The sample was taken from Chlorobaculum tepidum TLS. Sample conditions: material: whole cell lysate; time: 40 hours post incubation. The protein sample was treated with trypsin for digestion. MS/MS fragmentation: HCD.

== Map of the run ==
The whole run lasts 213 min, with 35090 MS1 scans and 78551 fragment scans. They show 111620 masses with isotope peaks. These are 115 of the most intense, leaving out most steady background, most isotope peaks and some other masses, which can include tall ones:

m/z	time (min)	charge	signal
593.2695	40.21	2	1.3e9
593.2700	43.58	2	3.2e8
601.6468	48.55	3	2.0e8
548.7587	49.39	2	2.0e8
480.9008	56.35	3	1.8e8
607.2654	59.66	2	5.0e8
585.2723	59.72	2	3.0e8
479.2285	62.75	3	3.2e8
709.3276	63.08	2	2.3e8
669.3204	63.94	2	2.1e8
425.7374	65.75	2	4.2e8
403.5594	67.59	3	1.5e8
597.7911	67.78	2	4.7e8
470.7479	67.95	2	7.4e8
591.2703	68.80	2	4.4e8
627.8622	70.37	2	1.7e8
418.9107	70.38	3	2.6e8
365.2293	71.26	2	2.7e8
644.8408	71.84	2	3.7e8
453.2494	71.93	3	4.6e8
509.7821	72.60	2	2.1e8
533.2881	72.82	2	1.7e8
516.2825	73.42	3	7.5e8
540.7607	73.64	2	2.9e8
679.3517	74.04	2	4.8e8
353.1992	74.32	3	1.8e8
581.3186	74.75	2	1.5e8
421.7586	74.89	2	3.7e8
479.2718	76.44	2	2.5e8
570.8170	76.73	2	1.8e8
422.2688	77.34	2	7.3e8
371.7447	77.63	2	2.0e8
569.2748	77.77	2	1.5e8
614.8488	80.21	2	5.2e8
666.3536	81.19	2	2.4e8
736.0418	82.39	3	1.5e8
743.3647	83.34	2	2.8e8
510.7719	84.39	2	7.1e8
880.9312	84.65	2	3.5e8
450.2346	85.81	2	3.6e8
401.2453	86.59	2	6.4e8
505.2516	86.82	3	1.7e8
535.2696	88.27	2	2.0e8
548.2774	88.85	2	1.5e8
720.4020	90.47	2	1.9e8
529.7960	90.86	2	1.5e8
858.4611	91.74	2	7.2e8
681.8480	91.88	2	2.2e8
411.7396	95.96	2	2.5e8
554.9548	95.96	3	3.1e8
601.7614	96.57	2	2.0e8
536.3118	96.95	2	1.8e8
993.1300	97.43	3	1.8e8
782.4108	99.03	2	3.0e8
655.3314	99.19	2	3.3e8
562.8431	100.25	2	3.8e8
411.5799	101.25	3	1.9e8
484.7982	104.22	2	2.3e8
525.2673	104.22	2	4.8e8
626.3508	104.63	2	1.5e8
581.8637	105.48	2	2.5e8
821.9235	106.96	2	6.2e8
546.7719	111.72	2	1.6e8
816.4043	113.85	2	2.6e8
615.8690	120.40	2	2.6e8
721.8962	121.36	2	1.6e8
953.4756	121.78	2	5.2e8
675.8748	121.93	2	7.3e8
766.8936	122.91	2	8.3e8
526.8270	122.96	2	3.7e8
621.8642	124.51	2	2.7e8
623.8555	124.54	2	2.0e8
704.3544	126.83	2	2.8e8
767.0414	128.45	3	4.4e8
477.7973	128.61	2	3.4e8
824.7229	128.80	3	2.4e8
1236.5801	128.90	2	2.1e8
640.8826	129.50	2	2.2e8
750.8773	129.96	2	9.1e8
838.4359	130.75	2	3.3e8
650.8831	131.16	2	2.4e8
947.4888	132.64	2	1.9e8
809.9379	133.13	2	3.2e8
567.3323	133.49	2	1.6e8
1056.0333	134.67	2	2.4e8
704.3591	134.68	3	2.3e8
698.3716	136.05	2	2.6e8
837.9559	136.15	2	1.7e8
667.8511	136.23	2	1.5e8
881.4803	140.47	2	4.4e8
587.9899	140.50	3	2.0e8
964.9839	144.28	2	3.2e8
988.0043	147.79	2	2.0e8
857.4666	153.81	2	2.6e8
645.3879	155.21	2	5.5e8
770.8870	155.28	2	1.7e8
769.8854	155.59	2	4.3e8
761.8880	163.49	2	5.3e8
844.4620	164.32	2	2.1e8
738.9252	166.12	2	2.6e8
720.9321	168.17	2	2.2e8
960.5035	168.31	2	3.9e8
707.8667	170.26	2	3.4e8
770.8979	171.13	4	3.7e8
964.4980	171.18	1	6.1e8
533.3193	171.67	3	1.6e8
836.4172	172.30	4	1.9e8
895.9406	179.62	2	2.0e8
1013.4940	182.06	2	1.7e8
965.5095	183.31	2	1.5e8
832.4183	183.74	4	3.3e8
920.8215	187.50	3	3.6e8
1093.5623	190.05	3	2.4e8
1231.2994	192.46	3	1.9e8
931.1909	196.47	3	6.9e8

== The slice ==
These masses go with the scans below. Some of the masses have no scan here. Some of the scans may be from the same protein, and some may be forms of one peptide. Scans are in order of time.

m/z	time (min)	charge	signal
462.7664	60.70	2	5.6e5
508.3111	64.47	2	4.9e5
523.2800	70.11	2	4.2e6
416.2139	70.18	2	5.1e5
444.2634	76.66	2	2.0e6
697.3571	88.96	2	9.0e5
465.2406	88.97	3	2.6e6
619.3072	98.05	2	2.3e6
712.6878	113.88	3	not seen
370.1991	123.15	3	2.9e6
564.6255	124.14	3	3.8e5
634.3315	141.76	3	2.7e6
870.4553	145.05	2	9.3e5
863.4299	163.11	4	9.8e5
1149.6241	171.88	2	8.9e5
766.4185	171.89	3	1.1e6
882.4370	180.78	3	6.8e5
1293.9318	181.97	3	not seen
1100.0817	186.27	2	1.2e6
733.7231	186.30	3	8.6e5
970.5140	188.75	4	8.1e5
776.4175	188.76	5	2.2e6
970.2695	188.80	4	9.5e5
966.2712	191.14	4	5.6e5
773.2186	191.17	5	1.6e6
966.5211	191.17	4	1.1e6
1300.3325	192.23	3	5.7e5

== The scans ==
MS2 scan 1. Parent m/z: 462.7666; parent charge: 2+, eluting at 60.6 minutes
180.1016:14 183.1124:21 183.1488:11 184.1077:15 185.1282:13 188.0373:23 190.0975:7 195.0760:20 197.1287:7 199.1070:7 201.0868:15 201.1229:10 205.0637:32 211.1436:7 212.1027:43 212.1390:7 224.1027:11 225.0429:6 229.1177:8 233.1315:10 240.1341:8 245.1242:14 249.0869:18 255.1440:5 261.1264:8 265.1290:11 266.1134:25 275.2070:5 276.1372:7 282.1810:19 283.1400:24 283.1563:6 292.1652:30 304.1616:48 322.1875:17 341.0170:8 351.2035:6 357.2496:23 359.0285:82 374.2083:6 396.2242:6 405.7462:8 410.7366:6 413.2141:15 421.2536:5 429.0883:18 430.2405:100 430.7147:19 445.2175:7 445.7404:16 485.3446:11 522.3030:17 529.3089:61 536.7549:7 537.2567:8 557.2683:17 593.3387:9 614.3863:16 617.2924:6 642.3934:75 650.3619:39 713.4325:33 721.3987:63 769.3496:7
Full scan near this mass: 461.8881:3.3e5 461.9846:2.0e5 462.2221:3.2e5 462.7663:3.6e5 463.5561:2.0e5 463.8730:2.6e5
Peptide call: NPAIVPTGR (prob. 0.99)
Source protein: magnesium chelatase (bchH-1, Q8KB39)
What each peak is: 184.1077 [a2], 195.0760 [b2-NH3], 212.1027 [b2], 255.1440 [a3], 265.1290 [b3-H2O], 266.1134 [b3-NH3], 282.1810 [internal-PAI], 283.1400 [b3], 396.2242 [b4], 405.7462 [y8(2+)], 413.2141 [y4-NH3], 430.2405 [y4], 529.3089 [y5], 642.3934 [y6], 713.4325 [y7]
Further peaks fit a co-eluting peptide: GM[+15.9949]AGATVFR (2+, m/z 463.23): 205.0637 [b2], 322.1875 [y2], 421.2536 [y3], 522.3030 [y4], 593.3387 [y5], 650.3619 [y6], 721.3987 [y7]

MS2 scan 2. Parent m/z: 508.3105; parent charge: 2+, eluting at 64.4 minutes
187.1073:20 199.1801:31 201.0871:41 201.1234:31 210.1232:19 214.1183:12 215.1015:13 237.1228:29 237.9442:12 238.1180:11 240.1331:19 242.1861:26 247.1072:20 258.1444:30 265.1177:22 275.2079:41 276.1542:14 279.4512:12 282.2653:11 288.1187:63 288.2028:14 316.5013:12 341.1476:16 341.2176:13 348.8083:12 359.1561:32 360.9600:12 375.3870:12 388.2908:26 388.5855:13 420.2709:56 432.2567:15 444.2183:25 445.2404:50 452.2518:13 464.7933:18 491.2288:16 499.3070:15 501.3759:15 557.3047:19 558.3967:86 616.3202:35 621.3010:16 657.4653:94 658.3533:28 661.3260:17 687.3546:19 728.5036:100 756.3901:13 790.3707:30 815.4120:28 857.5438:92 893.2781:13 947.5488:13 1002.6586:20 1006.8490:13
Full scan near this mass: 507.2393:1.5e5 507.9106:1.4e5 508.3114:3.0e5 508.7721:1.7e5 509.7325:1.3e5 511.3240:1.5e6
Peptide call: SAEAVGILKK (prob. 0.99)
Source protein: magnesium chelatase (bchH-1, Q8KB39)
What each peak is: 201.0871 [internal-AE], 242.1861 [internal-LK], 275.2079 [y2], 288.1187 [b3], 341.1476 [b4-H2O], 341.2176 [internal-AVGI], 359.1561 [b4], 388.2908 [y3], 420.2709 [y8-H2O(2+)], 464.7933 [y9(2+)], 499.3070 [p-H2O(2+)], 501.3759 [y4], 558.3967 [y5], 657.4653 [y6], 728.5036 [y7], 857.5438 [y8]

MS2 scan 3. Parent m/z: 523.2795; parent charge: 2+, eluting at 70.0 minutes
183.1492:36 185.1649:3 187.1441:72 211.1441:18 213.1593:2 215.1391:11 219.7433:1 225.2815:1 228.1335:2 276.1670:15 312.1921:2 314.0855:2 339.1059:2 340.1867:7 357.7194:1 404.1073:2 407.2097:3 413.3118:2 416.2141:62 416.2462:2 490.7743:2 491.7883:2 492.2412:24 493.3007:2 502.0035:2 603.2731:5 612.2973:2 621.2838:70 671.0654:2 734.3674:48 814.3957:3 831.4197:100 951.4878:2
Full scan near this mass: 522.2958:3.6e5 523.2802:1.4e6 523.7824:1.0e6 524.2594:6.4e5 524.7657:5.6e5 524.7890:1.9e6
Peptide call: TLPLESETR (prob. 0.99)
Source protein: magnesium chelatase (bchH-1, Q8KB39)
What each peak is: 183.1492 [internal-LP-CO], 187.1441 [a2], 211.1441 [internal-LP], 215.1391 [b2], 276.1670 [y2], 312.1921 [b3], 340.1867 [internal-PLE], 407.2097 [y7-H2O(2+)], 416.2141 [y7(2+)], 492.2412 [y4], 603.2731 [y5-H2O], 621.2838 [y5], 734.3674 [y6], 814.3957 [y7-NH3], 831.4197 [y7]

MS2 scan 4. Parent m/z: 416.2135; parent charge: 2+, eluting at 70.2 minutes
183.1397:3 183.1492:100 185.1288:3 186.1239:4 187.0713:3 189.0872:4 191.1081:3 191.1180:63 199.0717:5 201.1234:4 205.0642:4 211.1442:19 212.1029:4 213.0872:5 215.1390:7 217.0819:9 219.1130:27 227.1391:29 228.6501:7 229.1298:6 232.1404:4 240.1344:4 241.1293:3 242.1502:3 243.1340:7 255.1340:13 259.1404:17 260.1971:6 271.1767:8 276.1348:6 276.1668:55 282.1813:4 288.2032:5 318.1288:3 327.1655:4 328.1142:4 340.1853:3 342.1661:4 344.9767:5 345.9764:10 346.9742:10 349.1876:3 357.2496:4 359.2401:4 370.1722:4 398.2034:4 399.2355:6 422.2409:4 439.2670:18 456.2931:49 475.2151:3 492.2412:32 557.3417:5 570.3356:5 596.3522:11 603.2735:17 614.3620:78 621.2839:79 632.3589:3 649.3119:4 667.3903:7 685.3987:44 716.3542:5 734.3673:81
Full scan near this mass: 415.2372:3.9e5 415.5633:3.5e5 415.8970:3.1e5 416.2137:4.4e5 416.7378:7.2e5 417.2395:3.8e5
Relative to scan 3, this peptide measures about 214.13 Da lighter. Recurring here: scan 3's y2, y4, y5 and y6.
Peptide call: PLESETR (prob. 0.90)
Source protein: magnesium chelatase (bchH-1, Q8KB39)
What each peak is: 183.1492 [a2], 189.0872 [internal-ES-CO], 199.0717 [internal-ES-H2O], 211.1442 [b2], 215.1390 [internal-LE-CO], 217.0819 [internal-ES], 243.1340 [internal-LE], 259.1404 [y2-NH3], 276.1668 [y2], 318.1288 [internal-SET], 340.1853 [b3], 475.2151 [y4-NH3], 492.2412 [y4], 603.2735 [y5-H2O], 621.2839 [y5], 716.3542 [y6-H2O], 734.3673 [y6]

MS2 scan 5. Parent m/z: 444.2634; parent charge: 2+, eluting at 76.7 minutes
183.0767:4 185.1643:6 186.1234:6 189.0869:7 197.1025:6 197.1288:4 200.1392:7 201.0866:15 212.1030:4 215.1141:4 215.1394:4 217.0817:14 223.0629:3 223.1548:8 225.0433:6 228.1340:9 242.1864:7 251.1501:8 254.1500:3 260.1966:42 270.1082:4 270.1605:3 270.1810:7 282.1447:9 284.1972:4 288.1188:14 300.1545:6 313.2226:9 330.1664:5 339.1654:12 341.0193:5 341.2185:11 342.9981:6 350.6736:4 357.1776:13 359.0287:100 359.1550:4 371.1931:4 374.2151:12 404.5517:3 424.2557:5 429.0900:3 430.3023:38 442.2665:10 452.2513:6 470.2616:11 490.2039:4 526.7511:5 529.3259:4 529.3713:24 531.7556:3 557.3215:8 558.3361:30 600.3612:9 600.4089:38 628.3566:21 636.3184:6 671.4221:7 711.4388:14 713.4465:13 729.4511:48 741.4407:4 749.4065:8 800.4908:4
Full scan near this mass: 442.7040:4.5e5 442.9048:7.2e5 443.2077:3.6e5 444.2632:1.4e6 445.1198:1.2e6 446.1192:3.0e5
Compared with scan 2, this peptide measures about 128.09 Da lighter. The peaks in common include scan 2's b3 and b4. Moved by the same mass: scan 2's y3 to 260.1966 (y2 here), y5 to 430.3023 (y4 here), y6 to 529.3713 (y5 here), y7 to 600.4089 (y6 here), y8 to 729.4511 (y7 here).
Peptide call: SAEAVGILK (prob. 0.99)
Source protein: magnesium chelatase (bchH-1, Q8KB39)
What each peak is: 228.1340 [internal-AVG], 242.1864 [y2-H2O], 260.1966 [y2], 270.1082 [b3-H2O], 270.1810 [internal-VGI], 282.1447 [internal-EAV-H2O], 284.1972 [internal-GIL], 288.1188 [b3], 300.1545 [internal-EAV], 341.2185 [internal-AVGI], 357.1776 [internal-EAVG], 359.1550 [b4], 371.1931 [internal-AEAV], 430.3023 [y4], 529.3713 [y5], 600.4089 [y6], 711.4388 [y7-H2O], 729.4511 [y7], 800.4908 [y8]

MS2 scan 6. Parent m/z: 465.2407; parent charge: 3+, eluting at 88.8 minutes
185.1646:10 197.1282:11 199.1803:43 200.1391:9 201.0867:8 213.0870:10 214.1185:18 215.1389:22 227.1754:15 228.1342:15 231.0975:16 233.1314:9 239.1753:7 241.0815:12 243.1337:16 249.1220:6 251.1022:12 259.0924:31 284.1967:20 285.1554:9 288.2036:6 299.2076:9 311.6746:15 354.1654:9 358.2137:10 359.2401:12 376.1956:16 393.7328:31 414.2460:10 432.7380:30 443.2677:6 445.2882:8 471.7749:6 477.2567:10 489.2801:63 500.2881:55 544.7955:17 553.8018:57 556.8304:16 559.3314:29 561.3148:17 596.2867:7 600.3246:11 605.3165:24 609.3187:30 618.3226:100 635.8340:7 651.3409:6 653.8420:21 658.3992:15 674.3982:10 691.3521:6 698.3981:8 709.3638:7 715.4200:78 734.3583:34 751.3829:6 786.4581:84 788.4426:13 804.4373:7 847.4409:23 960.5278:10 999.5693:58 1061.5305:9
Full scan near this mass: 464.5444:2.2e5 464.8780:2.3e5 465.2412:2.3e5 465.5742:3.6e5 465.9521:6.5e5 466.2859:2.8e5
Peptide call: SAEELLEQYRR (prob. 0.99)
Source protein: magnesium chelatase (bchH-1, Q8KB39)
What each peak is: 311.6746 [y4(2+)], 376.1956 [y5(2+)], 432.7380 [y6(2+)], 477.2567 [y3-NH3], 489.2801 [y7(2+)], 544.7955 [y8-H2O(2+)], 553.8018 [y8(2+)], 605.3165 [y4-NH3], 609.3187 [y9-H2O(2+)], 618.3226 [y9(2+)], 653.8420 [y10(2+)], 734.3583 [y5-NH3], 751.3829 [y5], 847.4409 [y6-NH3], 960.5278 [y7-NH3]
Further peaks fit a co-eluting peptide: AVIIGGVAGVNAAKR (3+, m/z 465.95): 284.1967 [b3], 445.2882 [y4], 559.3314 [y5], 658.3992 [y6], 715.4200 [y7], 786.4581 [y8], 999.5693 [y11]

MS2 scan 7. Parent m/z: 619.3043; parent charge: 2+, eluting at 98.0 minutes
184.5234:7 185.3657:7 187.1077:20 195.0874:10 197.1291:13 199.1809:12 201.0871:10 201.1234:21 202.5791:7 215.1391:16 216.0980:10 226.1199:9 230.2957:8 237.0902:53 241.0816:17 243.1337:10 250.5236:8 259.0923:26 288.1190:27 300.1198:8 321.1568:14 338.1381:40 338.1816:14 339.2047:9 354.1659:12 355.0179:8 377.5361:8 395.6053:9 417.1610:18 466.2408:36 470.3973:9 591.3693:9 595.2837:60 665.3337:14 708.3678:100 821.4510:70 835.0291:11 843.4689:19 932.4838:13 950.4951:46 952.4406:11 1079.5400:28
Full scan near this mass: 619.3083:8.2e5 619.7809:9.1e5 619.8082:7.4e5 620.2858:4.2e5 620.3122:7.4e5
Peptide call: SAEELLEQYR (prob. 0.99)
Source protein: magnesium chelatase (bchH-1, Q8KB39)
What each peak is: 201.0871 [internal-AE], 215.1391 [internal-EL-CO], 241.0816 [internal-EE-H2O], 243.1337 [internal-EL], 259.0923 [internal-EE], 288.1190 [b3], 321.1568 [y2-NH3], 338.1816 [y2], 417.1610 [b4], 466.2408 [y3], 595.2837 [y4], 708.3678 [y5], 821.4510 [y6], 932.4838 [y7-H2O], 950.4951 [y7], 1079.5400 [y8]

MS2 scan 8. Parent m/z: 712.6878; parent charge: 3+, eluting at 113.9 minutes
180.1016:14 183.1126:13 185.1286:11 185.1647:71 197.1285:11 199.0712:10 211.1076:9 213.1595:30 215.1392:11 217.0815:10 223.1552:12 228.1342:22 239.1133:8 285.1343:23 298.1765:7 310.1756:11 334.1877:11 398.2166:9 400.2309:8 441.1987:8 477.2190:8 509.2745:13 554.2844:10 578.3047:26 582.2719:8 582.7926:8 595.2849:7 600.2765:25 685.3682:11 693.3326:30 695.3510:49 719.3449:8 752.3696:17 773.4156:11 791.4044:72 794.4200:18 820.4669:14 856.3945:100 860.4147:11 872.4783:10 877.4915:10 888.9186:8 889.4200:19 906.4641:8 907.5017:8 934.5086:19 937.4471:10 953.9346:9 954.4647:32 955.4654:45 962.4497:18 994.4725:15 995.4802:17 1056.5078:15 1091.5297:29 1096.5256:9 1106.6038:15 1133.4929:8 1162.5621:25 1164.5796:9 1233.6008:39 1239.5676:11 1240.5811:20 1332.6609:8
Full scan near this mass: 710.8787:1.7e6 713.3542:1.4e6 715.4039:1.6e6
Peptide call: LVFGTDGNVAAHYPVEQYR (prob. 0.99)
Source protein: magnesium chelatase (bchH-1, Q8KB39)
What each peak is: 185.1647 [a2], 213.1595 [b2], 582.7926 [b12-H2O(2+)], 595.2849 [y4], 752.3696 [y13(2+)], 791.4044 [y6], 860.4147 [y15(2+)], 888.9186 [y16(2+)], 937.4471 [y7-NH3], 953.9346 [y17-NH3(2+)], 954.4647 [y7], 962.4497 [y17(2+)], 1091.5297 [y8], 1162.5621 [y9], 1164.5796 [b12-H2O], 1233.6008 [y10], 1332.6609 [y11]
Further peaks fit a co-eluting peptide: IGVVHGSGIGGM[+15.9949]TVYDQQFR (3+, m/z 713.02): 578.3047 [y4], 693.3326 [y5], 820.4669 [b9], 856.3945 [y6], 877.4915 [b10], 934.5086 [b11], 955.4654 [y7], 1056.5078 [y8]

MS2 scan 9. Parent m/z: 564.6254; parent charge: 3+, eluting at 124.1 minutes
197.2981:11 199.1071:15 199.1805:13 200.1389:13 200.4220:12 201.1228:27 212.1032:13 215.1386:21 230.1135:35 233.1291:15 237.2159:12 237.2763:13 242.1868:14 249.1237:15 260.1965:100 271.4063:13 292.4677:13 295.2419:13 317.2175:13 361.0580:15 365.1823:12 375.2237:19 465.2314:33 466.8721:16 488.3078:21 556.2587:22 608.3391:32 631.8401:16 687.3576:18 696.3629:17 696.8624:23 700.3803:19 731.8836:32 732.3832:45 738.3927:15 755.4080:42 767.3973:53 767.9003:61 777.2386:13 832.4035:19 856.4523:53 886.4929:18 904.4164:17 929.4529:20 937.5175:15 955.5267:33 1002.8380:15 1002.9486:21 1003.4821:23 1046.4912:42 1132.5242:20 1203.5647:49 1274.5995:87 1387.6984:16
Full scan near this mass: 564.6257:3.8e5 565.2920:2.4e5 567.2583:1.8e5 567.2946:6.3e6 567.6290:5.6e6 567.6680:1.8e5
Peptide call: SAAAELNREFDLDLK (prob. 0.99)
Source protein: magnesium chelatase (bchH-1, Q8KB39)
What each peak is: 212.1032 [b3-H2O], 230.1135 [b3], 242.1868 [y2-H2O], 260.1965 [y2], 375.2237 [y3], 488.3078 [y4], 631.8401 [y10(2+)], 687.3576 [y11-H2O(2+)], 696.3629 [y11(2+)], 696.8624 [y11(2+)+i], 731.8836 [y12(2+)], 732.3832 [y12(2+)+i], 767.3973 [y13(2+)], 767.9003 [y13(2+)+i]

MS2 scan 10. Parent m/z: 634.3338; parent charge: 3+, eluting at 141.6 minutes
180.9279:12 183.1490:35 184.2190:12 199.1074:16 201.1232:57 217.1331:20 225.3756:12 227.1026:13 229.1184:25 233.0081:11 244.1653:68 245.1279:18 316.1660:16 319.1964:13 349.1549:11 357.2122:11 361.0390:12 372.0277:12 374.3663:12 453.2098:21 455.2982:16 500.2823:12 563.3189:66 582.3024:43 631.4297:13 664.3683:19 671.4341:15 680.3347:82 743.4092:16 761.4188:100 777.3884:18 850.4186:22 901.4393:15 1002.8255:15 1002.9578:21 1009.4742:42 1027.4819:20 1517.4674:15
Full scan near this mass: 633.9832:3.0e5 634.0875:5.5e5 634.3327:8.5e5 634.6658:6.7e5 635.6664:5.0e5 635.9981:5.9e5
Peptide call: NIHSLDPYSIPTPFATK (prob. 0.90)
Source protein: magnesium chelatase (bchH-1, Q8KB39)
What each peak is: 316.1660 [internal-PFA], 319.1964 [y3], 453.2098 [internal-HSLD], 563.3189 [y5], 664.3683 [y6], 680.3347 [b6], 743.4092 [y7-H2O], 761.4188 [y7], 777.3884 [b7], 1009.4742 [b9-H2O], 1027.4819 [b9]

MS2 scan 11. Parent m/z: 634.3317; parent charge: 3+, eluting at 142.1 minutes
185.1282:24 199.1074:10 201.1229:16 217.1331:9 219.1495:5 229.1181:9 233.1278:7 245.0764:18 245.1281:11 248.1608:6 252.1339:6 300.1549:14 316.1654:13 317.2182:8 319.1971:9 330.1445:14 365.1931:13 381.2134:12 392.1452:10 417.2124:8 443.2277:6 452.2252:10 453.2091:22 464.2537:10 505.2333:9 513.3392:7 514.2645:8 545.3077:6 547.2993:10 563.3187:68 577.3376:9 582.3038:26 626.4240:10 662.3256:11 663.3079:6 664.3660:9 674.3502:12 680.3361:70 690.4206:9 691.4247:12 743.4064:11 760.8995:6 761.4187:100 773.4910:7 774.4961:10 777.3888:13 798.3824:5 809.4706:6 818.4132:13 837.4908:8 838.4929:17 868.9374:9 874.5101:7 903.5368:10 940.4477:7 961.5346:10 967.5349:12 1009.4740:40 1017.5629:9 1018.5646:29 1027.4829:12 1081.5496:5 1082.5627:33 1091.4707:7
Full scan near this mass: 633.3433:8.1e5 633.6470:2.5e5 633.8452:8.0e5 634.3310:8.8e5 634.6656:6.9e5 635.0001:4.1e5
The same precursor as scan 10. The peaks in common include that scan's b6, b7, b9, y3, y5, y6 and y7.
Peptide call: NIHSLDPYSIPTPFATK (prob. 0.99)
Source protein: magnesium chelatase (bchH-1, Q8KB39)
What each peak is: 199.1074 [internal-PT], 201.1229 [internal-SL], 217.1331 [internal-PF-CO], 229.1181 [internal-LD], 245.1281 [internal-PF], 248.1608 [y2], 316.1654 [internal-PFA], 319.1971 [y3], 365.1931 [b3], 381.2134 [y7(2+)], 417.2124 [internal-TPFA], 443.2277 [internal-PTPF], 452.2252 [b4], 453.2091 [internal-HSLD], 514.2645 [internal-PTPFA], 545.3077 [y5-H2O], 547.2993 [b5-H2O], 563.3187 [y5], 662.3256 [b6-H2O], 663.3079 [b6-NH3], 664.3660 [y6], 680.3361 [b6], 743.4064 [y7-H2O], 761.4187 [y7], 777.3888 [b7], 818.4132 [b15-H2O(2+)], 868.9374 [b16-H2O(2+)], 874.5101 [y8], 940.4477 [b8], 961.5346 [y9], 1009.4740 [b9-H2O], 1027.4829 [b9]
Further peaks fit a co-eluting peptide: ALDEFIIM[+15.9949]GIK (2+, m/z 633.34): 185.1282 [b2], 300.1549 [b3], 317.2182 [y3], 464.2537 [y4], 577.3376 [y5], 690.4206 [y6], 837.4908 [y7]

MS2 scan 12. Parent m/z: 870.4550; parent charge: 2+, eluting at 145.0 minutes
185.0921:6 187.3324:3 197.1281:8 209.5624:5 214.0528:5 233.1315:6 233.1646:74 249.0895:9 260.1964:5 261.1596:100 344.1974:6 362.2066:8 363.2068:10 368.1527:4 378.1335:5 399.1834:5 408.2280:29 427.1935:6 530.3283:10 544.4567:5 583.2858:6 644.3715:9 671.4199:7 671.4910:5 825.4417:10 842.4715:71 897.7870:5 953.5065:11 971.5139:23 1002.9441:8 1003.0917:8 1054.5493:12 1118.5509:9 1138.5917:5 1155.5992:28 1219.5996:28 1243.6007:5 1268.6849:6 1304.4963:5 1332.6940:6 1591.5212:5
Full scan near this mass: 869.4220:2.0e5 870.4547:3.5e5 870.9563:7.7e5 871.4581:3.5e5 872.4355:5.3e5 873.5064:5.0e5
Peptide call: FLFITM[+15.9949]EPTNNGVLK (prob. 0.99)
Source protein: magnesium chelatase (bchH-1, Q8KB39)
What each peak is: 233.1646 [a2], 249.0895 [internal-TM[+15.9949]], 260.1964 [y2], 261.1596 [b2], 344.1974 [internal-FIT-H2O], 362.2066 [internal-FIT], 378.1335 [internal-TM[+15.9949]E], 408.2280 [b3], 427.1935 [internal-PTNN], 530.3283 [y5], 583.2858 [internal-PTNNGV], 644.3715 [y6], 825.4417 [y8-NH3], 842.4715 [y8], 953.5065 [y9-H2O], 971.5139 [y9], 1054.5493 [y10-CH4SO], 1118.5509 [y10], 1155.5992 [y11-CH4SO], 1219.5996 [y11], 1268.6849 [y12-CH4SO]

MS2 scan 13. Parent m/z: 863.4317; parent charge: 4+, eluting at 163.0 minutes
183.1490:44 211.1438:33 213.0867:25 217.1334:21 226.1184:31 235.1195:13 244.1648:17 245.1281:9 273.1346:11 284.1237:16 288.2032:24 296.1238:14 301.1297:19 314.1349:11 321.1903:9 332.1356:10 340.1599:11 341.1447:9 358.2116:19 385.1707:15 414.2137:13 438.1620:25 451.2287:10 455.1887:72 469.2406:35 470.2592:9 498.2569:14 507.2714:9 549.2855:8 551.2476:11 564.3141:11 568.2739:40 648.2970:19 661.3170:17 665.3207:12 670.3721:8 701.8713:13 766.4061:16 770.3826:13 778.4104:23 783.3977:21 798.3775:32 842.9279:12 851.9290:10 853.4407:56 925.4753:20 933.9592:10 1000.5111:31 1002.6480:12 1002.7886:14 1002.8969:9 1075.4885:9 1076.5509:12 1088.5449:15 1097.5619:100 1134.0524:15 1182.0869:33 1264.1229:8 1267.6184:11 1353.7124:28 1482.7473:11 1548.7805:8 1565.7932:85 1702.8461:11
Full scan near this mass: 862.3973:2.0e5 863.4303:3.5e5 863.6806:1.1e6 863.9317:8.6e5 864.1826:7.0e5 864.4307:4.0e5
Peptide call: LPQNDPIFYPDTALYHPDAGKPFSTTFELR (prob. 0.99)
Source protein: magnesium chelatase (bchH-1, Q8KB39)
What each peak is: 183.1490 [a2], 211.1438 [b2], 213.0867 [internal-DP], 217.1334 [internal-PF-CO], 226.1184 [internal-PQ], 235.1195 [internal-HP], 245.1281 [internal-PF], 273.1346 [internal-YH-CO], 284.1237 [internal-PDA], 288.2032 [y2], 296.1238 [internal-PDT-H2O], 301.1297 [internal-YH], 314.1349 [internal-PDT], 321.1903 [b3-H2O], 340.1599 [internal-PQN], 341.1447 [internal-PDAG], 358.2116 [internal-PIF], 385.1707 [internal-PDTA], 414.2137 [internal-LYH], 455.1887 [internal-PQND], 469.2406 [internal-PDAGK], 498.2569 [internal-PDTAL], 549.2855 [y9(2+)], 551.2476 [b5-NH3], 564.3141 [y4], 568.2739 [b5], 648.2970 [b6-NH3], 661.3170 [internal-PDTALY], 665.3207 [b6], 766.4061 [y6], 778.4104 [b7], 783.3977 [y14(2+)], 842.9279 [y15-H2O(2+)], 851.9290 [y15(2+)], 853.4407 [y7], 925.4753 [b8], 1000.5111 [y8], 1088.5449 [b9], 1097.5619 [y9], 1182.0869 [y21(2+)], 1353.7124 [y12], 1548.7805 [y14-NH3], 1565.7932 [y14], 1702.8461 [y15]

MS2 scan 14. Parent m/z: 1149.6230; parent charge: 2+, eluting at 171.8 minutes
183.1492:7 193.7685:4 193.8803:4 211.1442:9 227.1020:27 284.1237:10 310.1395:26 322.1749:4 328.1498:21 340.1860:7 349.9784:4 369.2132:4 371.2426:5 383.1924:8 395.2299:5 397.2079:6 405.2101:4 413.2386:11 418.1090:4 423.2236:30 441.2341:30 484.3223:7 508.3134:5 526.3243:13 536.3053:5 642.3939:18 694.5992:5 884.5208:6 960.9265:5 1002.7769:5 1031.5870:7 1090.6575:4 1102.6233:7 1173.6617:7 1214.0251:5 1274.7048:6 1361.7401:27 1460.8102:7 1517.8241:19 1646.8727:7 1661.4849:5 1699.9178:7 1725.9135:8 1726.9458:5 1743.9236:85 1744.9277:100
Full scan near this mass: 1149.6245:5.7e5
Peptide call: LPETLPEGVSTAAFLEGTLPVR selected as M+1 (prob. 0.99)
Source protein: magnesium chelatase (bchH-1, Q8KB39)
What each peak is: 183.1492 [a2], 211.1442 [b2], 227.1020 [internal-PE], 284.1237 [internal-PEG], 310.1395 [internal-PET-H2O], 322.1749 [b3-H2O], 328.1498 [internal-PET], 340.1860 [b3], 369.2132 [internal-GTLP], 371.2426 [y3], 383.1924 [internal-PEGV], 397.2079 [internal-LPEG], 413.2386 [a4], 423.2236 [b4-H2O], 441.2341 [b4], 484.3223 [y4], 536.3053 [b5-H2O], 642.3939 [y6], 884.5208 [y8], 1031.5870 [y9], 1102.6233 [y10], 1173.6617 [y11], 1274.7048 [y12], 1361.7401 [y13], 1460.8102 [y14], 1517.8241 [y15], 1646.8727 [y16], 1725.9135 [y17-H2O], 1743.9236 [y17], 1744.9277 [y17+i]

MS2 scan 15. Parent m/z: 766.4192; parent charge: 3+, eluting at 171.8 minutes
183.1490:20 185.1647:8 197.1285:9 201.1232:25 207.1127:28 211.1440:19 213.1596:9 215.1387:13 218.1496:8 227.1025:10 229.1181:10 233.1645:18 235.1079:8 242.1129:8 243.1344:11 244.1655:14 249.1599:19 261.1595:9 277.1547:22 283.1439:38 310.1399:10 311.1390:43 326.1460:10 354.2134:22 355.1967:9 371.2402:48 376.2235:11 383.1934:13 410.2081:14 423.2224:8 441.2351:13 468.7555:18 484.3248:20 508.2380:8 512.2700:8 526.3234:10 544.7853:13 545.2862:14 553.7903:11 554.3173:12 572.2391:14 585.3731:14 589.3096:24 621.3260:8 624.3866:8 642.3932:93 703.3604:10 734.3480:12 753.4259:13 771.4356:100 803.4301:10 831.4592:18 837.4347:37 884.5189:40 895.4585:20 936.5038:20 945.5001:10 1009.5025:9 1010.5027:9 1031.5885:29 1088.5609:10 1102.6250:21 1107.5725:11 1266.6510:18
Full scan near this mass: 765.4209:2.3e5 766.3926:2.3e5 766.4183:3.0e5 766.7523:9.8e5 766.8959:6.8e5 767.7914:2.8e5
Peptide call: LPETLPEGVSTAAFLEGTLPVR (prob. 0.99)
Source protein: magnesium chelatase (bchH-1, Q8KB39)
What each peak is: 183.1490 [a2], 197.1285 [internal-PV], 211.1440 [b2], 215.1387 [internal-TL], 227.1025 [internal-PE], 233.1645 [internal-FL-CO], 243.1344 [internal-LE], 261.1595 [internal-FL], 354.2134 [y3-NH3], 371.2402 [y3], 383.1934 [internal-PEGV], 423.2224 [b4-H2O], 441.2351 [b4], 484.3248 [y4], 526.3234 [a5], 554.3173 [b5], 585.3731 [y5], 624.3866 [y6-H2O], 642.3932 [y6], 753.4259 [y7-H2O], 771.4356 [y7], 837.4347 [b8], 884.5189 [y8], 936.5038 [b9], 1031.5885 [y9], 1102.6250 [y10], 1266.6510 [b13]
Further peaks fit a co-eluting peptide: FYVLNPIIDYM[+15.9949]K (2+, m/z 766.40): 311.1390 [b2], 410.2081 [b3], 572.2391 [y4], 895.4585 [y7], 1009.5025 [y8]

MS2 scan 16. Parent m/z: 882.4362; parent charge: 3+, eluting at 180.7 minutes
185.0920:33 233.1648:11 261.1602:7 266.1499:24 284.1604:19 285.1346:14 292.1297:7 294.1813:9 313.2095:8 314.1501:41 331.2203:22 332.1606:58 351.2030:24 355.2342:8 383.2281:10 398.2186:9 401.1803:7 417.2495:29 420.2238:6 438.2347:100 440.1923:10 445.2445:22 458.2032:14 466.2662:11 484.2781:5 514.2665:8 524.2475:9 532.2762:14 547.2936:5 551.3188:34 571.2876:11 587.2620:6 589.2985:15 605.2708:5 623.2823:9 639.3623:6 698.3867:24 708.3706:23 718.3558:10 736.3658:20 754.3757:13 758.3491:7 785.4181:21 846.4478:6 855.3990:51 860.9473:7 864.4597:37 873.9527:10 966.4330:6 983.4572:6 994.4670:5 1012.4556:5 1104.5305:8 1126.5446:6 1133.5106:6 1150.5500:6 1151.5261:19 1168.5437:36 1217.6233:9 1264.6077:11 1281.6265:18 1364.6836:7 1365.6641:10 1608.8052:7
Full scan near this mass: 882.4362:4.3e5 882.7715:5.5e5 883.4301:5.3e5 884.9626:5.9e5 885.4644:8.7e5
Peptide call: FHILGAM[+15.9949]FGNLFIGQQPSFGYER (prob. 0.99)
Source protein: magnesium chelatase (bchH-1, Q8KB39)
What each peak is: 285.1346 [b2], 292.1297 [internal-SFG], 314.1501 [internal-PSF-H2O], 332.1606 [internal-PSF], 355.2342 [internal-ILGA], 398.2186 [b3], 524.2475 [y4], 639.3623 [b6], 758.3491 [y6], 855.3990 [y7], 966.4330 [y8-NH3], 983.4572 [y8], 1104.5305 [b10], 1168.5437 [y10], 1217.6233 [b11], 1264.6077 [y11-NH3], 1281.6265 [y11], 1364.6836 [b12]

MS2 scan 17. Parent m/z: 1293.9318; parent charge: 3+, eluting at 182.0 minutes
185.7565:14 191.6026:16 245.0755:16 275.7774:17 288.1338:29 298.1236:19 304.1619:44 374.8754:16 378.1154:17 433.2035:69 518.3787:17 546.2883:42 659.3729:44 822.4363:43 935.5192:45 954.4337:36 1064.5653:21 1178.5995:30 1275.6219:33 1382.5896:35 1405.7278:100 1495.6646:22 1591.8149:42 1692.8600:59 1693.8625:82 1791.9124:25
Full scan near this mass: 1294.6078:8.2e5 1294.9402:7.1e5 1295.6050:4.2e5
Peptide call: MAGTLDLDHPSDEIGDEEYVTWLNNELYLIEER (prob. 0.90)
Source protein: magnesium chelatase (bchH-1, Q8KB39)
What each peak is: 245.0755 [internal-DE], 288.1338 [internal-TW], 304.1619 [y2], 433.2035 [y3], 546.2883 [y4], 659.3729 [y5], 822.4363 [y6], 935.5192 [y7], 954.4337 [b9], 1064.5653 [y8], 1178.5995 [y9], 1275.6219 [y10-NH3], 1382.5896 [b13], 1405.7278 [y11], 1495.6646 [b14], 1591.8149 [y12], 1692.8600 [y13], 1693.8625 [y13+i], 1791.9124 [y14]

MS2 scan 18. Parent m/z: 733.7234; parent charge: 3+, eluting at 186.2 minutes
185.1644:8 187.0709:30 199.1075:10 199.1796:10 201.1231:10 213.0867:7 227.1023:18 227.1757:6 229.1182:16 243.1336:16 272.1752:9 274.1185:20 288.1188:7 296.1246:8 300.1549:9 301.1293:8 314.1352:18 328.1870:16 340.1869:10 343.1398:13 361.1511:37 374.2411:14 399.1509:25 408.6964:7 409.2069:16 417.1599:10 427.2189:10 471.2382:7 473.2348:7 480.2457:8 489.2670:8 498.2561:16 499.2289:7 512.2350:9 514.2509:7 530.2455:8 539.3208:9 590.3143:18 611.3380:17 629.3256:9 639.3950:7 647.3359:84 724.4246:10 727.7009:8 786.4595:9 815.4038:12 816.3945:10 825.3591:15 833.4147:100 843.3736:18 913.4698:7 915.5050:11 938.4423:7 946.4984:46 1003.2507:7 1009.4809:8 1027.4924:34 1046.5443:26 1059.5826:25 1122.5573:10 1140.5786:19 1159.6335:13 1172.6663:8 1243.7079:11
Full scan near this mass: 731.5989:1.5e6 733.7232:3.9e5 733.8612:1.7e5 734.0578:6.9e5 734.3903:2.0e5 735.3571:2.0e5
Peptide call: ETGELPESIALILWGTDNLK (prob. 0.99)
Source protein: magnesium chelatase (bchH-1, Q8KB39)
What each peak is: 187.0709 [internal-GE], 199.1075 [internal-PE-CO], 199.1796 [internal-LI-CO], 201.1231 [internal-SI], 213.0867 [b2-H2O], 227.1023 [internal-PE], 227.1757 [internal-LI], 243.1336 [internal-EL], 288.1188 [b3], 296.1246 [internal-PES-H2O], 300.1549 [internal-GEL], 314.1352 [internal-PES], 340.1869 [internal-ELP], 374.2411 [y3], 399.1509 [b4-H2O], 408.6964 [y7-NH3(2+)], 417.1599 [b4], 427.2189 [internal-LPES], 489.2670 [y4], 498.2561 [internal-PESIA], 512.2350 [b5-H2O], 530.2455 [b5], 590.3143 [y5], 611.3380 [internal-PESIAL], 629.3256 [y6-H2O], 647.3359 [y6], 815.4038 [y7-H2O], 816.3945 [y7-NH3], 825.3591 [b8-H2O], 833.4147 [y7], 843.3736 [b8], 938.4423 [b9-H2O], 946.4984 [y8], 1009.4809 [b10-H2O], 1027.4924 [b10], 1059.5826 [y9], 1122.5573 [b11-H2O], 1140.5786 [b11], 1172.6663 [y10], 1243.7079 [y11]

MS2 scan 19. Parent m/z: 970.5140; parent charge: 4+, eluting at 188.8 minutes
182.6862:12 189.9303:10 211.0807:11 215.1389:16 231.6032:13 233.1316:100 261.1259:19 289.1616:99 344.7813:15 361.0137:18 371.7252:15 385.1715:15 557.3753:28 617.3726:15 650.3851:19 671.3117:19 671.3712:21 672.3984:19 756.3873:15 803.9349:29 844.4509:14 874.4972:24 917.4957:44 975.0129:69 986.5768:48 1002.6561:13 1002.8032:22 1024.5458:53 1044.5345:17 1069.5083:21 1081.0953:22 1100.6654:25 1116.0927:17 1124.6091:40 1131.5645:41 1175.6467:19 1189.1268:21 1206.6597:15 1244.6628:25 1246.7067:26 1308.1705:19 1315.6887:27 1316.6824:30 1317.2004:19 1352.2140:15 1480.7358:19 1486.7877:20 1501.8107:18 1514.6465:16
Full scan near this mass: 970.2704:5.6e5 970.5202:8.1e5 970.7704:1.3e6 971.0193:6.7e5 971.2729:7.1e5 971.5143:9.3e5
Peptide call: M[+15.9949]IPLGLHVLGQAPSAESLVDNLALLVSHSRPELDNR selected as M+1 (prob. 0.70); else M[+15.9949]IPLGLHVLGQ[+0.9840]APSAESLVDNLALLVSHSRPELDNR (prob. 0.20)
The 1 Da shift has two readings: isotope or deamidation.
Source protein: magnesium chelatase (bchH-1, Q8KB39)
What each peak is for the first candidate: 233.1316 [a2], 261.1259 [b2], 289.1616 [y2], 385.1715 [internal-PSAE], 617.3726 [internal-PLGLHV], 803.9349 [y14(2+)], 917.4957 [y16(2+)], 975.0129 [y17(2+)], 1024.5458 [y18(2+)], 1081.0953 [y19(2+)], 1116.0927 [y20-NH3(2+)], 1124.6091 [y20(2+)], 1175.6467 [b11], 1189.1268 [y21(2+)], 1206.6597 [y34(3+)], 1246.7067 [b12], 1308.1705 [y24-NH3(2+)], 1316.6824 [y24(2+)], 1352.2140 [y25(2+)], 1501.8107 [b15]

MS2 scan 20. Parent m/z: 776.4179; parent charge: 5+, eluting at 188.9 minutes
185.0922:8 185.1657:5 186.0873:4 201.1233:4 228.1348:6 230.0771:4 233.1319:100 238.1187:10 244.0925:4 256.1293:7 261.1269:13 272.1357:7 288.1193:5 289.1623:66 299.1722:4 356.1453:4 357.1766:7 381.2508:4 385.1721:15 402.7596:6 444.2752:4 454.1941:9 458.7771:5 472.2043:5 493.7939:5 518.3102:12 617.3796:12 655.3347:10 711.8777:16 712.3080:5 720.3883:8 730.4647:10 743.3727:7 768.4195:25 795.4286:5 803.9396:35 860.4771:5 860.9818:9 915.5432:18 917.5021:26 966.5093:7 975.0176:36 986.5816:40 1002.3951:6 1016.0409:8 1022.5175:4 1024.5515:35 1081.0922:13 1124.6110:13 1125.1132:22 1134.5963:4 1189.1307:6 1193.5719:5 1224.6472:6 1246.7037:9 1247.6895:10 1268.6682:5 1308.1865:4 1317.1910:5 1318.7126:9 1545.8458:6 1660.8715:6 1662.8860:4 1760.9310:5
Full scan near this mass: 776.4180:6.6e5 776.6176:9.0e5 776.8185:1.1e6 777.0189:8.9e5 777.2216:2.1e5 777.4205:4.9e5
Peptide call: M[+15.9949]IPLGLHVLGQAPSAESLVDNLALLVSHSRPELDNR (prob. 0.90)
Source protein: magnesium chelatase (bchH-1, Q8KB39)
What each peak is: 185.0922 [internal-PS], 186.0873 [internal-GQ], 201.1233 [internal-SL], 228.1348 [internal-NL], 230.0771 [internal-DN], 233.1319 [a2], 238.1187 [internal-APS-H2O], 256.1293 [internal-APS], 261.1269 [b2], 272.1357 [y2-NH3], 288.1193 [internal-SAE], 289.1623 [y2], 299.1722 [internal-LGQ], 381.2508 [internal-IPLG], 385.1721 [internal-PSAE], 472.2043 [internal-ELDN], 518.3102 [internal-PLGLH], 617.3796 [internal-PLGLHV], 655.3347 [y11(2+)], 711.8777 [y12(2+)], 743.3727 [y6], 768.4195 [y13(2+)], 795.4286 [y14-NH3(2+)], 803.9396 [y14(2+)], 860.4771 [y15(2+)], 860.9818 [y15(2+)+i], 917.5021 [y16(2+)], 966.5093 [y17-NH3(2+)], 975.0176 [y17(2+)], 1016.0409 [y18-NH3(2+)], 1024.5515 [y18(2+)], 1081.0922 [y19(2+)], 1124.6110 [y20(2+)], 1125.1132 [y20(2+)+i], 1189.1307 [y21(2+)], 1193.5719 [y10-NH3], 1224.6472 [y22(2+)], 1246.7037 [b12], 1308.1865 [y24-NH3(2+)]

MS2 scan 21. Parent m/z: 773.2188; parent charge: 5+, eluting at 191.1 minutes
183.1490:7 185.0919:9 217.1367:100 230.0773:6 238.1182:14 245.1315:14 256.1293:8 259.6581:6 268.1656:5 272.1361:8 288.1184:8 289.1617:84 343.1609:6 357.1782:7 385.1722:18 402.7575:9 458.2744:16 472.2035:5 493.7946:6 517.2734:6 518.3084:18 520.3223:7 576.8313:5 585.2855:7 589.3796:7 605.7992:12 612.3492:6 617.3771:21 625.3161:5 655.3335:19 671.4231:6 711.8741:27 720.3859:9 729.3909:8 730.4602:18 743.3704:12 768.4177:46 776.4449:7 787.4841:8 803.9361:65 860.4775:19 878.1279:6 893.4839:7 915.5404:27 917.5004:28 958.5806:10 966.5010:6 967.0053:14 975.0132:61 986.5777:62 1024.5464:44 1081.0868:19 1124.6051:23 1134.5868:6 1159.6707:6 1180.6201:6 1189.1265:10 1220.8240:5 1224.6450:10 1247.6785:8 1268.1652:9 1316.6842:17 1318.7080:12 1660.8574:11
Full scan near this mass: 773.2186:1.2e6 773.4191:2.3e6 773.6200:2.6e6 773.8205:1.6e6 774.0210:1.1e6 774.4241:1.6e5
Compared with scan 20, this peptide measures about 16.00 Da lighter. Shared peaks include scan 20's y15(2+), y16(2+), y17(2+), y18(2+), y19(2+), y20(2+), y21(2+) and y22(2+). Moved by the same mass: scan 20's b2 to 245.1315.
Peptide call: MIPLGLHVLGQAPSAESLVDNLALLVSHSRPELDNR (prob. 0.99)
Source protein: magnesium chelatase (bchH-1, Q8KB39)
What each peak is: 185.0919 [internal-PS], 217.1367 [a2], 230.0773 [internal-DN], 238.1182 [internal-APS-H2O], 245.1315 [b2], 256.1293 [internal-APS], 268.1656 [internal-PLG], 272.1361 [y2-NH3], 288.1184 [internal-SAE], 289.1617 [y2], 343.1609 [internal-DNL], 385.1722 [internal-PSAE], 472.2035 [internal-ELDN], 517.2734 [y4], 518.3084 [internal-PLGLH], 585.2855 [internal-PSAESL], 605.7992 [y10(2+)], 617.3771 [internal-PLGLHV], 655.3335 [y11(2+)], 711.8741 [y12(2+)], 743.3704 [y6], 768.4177 [y13(2+)], 803.9361 [y14(2+)], 860.4775 [y15(2+)], 878.1279 [y24(3+)], 917.5004 [y16(2+)], 966.5010 [y17-NH3(2+)], 967.0053 [y17-NH3(2+)+i], 975.0132 [y17(2+)], 1024.5464 [y18(2+)], 1081.0868 [y19(2+)], 1124.6051 [y20(2+)], 1159.6707 [b11], 1180.6201 [y21-NH3(2+)], 1189.1265 [y21(2+)], 1224.6450 [y22(2+)], 1268.1652 [y23(2+)], 1316.6842 [y24(2+)]

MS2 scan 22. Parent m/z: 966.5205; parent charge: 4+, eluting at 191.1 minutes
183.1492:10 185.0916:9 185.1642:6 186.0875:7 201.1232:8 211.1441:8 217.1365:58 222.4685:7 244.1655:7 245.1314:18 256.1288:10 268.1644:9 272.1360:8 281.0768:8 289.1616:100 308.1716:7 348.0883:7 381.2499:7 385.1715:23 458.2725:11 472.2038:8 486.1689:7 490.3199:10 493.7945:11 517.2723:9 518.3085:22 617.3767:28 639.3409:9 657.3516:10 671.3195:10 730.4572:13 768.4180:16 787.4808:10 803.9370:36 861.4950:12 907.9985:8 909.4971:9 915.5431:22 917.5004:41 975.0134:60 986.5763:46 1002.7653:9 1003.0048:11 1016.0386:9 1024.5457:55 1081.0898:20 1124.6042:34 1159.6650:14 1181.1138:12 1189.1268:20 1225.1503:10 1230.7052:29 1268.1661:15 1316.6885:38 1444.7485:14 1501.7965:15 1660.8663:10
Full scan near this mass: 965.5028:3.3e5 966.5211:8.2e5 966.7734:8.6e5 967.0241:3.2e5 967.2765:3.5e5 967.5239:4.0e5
Peptide call: MIPLGLHVLGQAPSAESLVDNLALLVSHSRPELDNR selected as M+1 (prob. 0.90)
Source protein: magnesium chelatase (bchH-1, Q8KB39)
What each peak is: 183.1492 [internal-IP-CO], 185.0916 [internal-PS], 186.0875 [internal-GQ], 201.1232 [internal-SL], 211.1441 [internal-IP], 217.1365 [a2], 245.1314 [b2], 256.1288 [internal-APS], 268.1644 [internal-PLG], 272.1360 [y2-NH3], 289.1616 [y2], 308.1716 [internal-GLH], 381.2499 [internal-IPLG], 385.1715 [internal-PSAE], 472.2038 [internal-ELDN], 517.2723 [y4], 518.3085 [internal-PLGLH], 617.3767 [internal-PLGLHV], 768.4180 [y13(2+)], 803.9370 [y14(2+)], 861.4950 [b8], 907.9985 [b18(2+)], 917.5004 [y16(2+)], 975.0134 [y17(2+)], 1016.0386 [y18-NH3(2+)], 1024.5457 [y18(2+)], 1081.0898 [y19(2+)], 1124.6042 [y20(2+)], 1159.6650 [b11], 1189.1268 [y21(2+)], 1230.7052 [b12], 1268.1661 [y23(2+)], 1316.6885 [y24(2+)], 1444.7485 [y27(2+)]

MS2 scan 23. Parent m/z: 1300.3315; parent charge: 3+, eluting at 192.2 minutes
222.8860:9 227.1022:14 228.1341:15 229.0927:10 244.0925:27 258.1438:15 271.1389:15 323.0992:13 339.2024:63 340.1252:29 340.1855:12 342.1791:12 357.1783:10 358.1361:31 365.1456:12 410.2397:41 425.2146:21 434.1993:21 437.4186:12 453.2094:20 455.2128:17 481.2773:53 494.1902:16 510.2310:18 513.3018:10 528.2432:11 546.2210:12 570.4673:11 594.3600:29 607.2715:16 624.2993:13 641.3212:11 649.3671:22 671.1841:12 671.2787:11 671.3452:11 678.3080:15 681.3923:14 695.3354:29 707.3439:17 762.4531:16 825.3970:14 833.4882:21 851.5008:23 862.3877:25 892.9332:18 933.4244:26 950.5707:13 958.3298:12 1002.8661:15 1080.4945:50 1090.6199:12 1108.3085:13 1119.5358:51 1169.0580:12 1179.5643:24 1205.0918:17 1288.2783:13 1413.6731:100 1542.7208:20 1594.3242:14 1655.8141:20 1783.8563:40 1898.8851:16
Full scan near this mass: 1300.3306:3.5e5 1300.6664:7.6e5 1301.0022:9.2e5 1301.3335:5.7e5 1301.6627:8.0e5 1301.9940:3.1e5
Peptide call: ENNLGLAPLQAALSVAVPELDGAIEPHVFAGLEEGSDR (prob. 0.90)
Source protein: magnesium chelatase (bchH-1, Q8KB39)
What each peak is: 227.1022 [internal-PE], 228.1341 [internal-NL], 229.0927 [internal-NN], 244.0925 [b2], 258.1438 [internal-SVA], 271.1389 [internal-QAA], 339.2024 [internal-PLQ], 340.1252 [b3-H2O], 340.1855 [internal-PEL], 342.1791 [internal-NNL], 357.1783 [internal-LDGA], 358.1361 [b3], 410.2397 [internal-APLQ], 434.1993 [y4], 453.2094 [b4-H2O], 455.2128 [internal-PELD], 481.2773 [internal-PLQAA], 510.2310 [b5-H2O], 528.2432 [b5], 546.2210 [y5-NH3], 594.3600 [internal-PLQAAL], 624.2993 [b6-NH3], 641.3212 [b6], 695.3354 [b7-NH3], 707.3439 [y13(2+)], 862.3877 [y8], 933.4244 [y9], 1080.4945 [y10], 1119.5358 [y21(2+)], 1169.0580 [y22(2+)], 1179.5643 [y11], 1413.6731 [y13], 1542.7208 [y14], 1594.3242 [y31(2+)], 1655.8141 [y15], 1783.8563 [y17], 1898.8851 [y18]

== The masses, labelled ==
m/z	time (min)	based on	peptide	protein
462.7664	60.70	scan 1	NPAIVPTGR	bchH-1
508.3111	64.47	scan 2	SAEAVGILKK	bchH-1
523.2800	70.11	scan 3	TLPLESETR	bchH-1
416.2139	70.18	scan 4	PLESETR	bchH-1
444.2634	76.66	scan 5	SAEAVGILK	bchH-1
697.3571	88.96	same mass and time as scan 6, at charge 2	SAEELLEQYRR	bchH-1
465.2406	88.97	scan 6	SAEELLEQYRR	bchH-1
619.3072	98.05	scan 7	SAEELLEQYR	bchH-1
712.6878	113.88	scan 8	LVFGTDGNVAAHYPVEQYR	bchH-1
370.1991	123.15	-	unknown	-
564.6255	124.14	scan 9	SAAAELNREFDLDLK	bchH-1
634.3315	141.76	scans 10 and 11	NIHSLDPYSIPTPFATK	bchH-1
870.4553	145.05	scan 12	FLFITM[+15.9949]EPTNNGVLK	bchH-1
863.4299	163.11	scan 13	LPQNDPIFYPDTALYHPDAGKPFSTTFELR	bchH-1
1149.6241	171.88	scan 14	LPETLPEGVSTAAFLEGTLPVR selected as M+1	bchH-1
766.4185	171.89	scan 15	LPETLPEGVSTAAFLEGTLPVR	bchH-1
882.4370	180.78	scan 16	FHILGAM[+15.9949]FGNLFIGQQPSFGYER	bchH-1
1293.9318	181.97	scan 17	MAGTLDLDHPSDEIGDEEYVTWLNNELYLIEER	bchH-1
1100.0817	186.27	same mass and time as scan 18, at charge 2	ETGELPESIALILWGTDNLK	bchH-1
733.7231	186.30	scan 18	ETGELPESIALILWGTDNLK	bchH-1
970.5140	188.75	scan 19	M[+15.9949]IPLGLHVLGQAPSAESLVDNLALLVSHSRPELDNR selected as M+1 (uncertain)	bchH-1
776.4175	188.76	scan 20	M[+15.9949]IPLGLHVLGQAPSAESLVDNLALLVSHSRPELDNR	bchH-1
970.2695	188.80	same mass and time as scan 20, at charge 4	M[+15.9949]IPLGLHVLGQAPSAESLVDNLALLVSHSRPELDNR	bchH-1
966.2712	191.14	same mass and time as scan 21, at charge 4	MIPLGLHVLGQAPSAESLVDNLALLVSHSRPELDNR	bchH-1
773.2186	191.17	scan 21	MIPLGLHVLGQAPSAESLVDNLALLVSHSRPELDNR	bchH-1
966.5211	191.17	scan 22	MIPLGLHVLGQAPSAESLVDNLALLVSHSRPELDNR selected as M+1	bchH-1
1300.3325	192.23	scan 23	ENNLGLAPLQAALSVAVPELDGAIEPHVFAGLEEGSDR	bchH-1

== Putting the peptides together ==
- Scans 1, 2, 3, 4, 5, 6, 7, 8, 9, 10, 11, 12, 13, 14, 15, 16, 17, 18, 19, 20, 21, 22 and 23: 18 peptides of magnesium chelatase (bchH-1, Q8KB39). These scans cover residues 3-32, 195-224, 318-327, 348-394, 475-493, 520-542, 674-742, 791-812, 874-899 and 904-934 of its 1278 residues.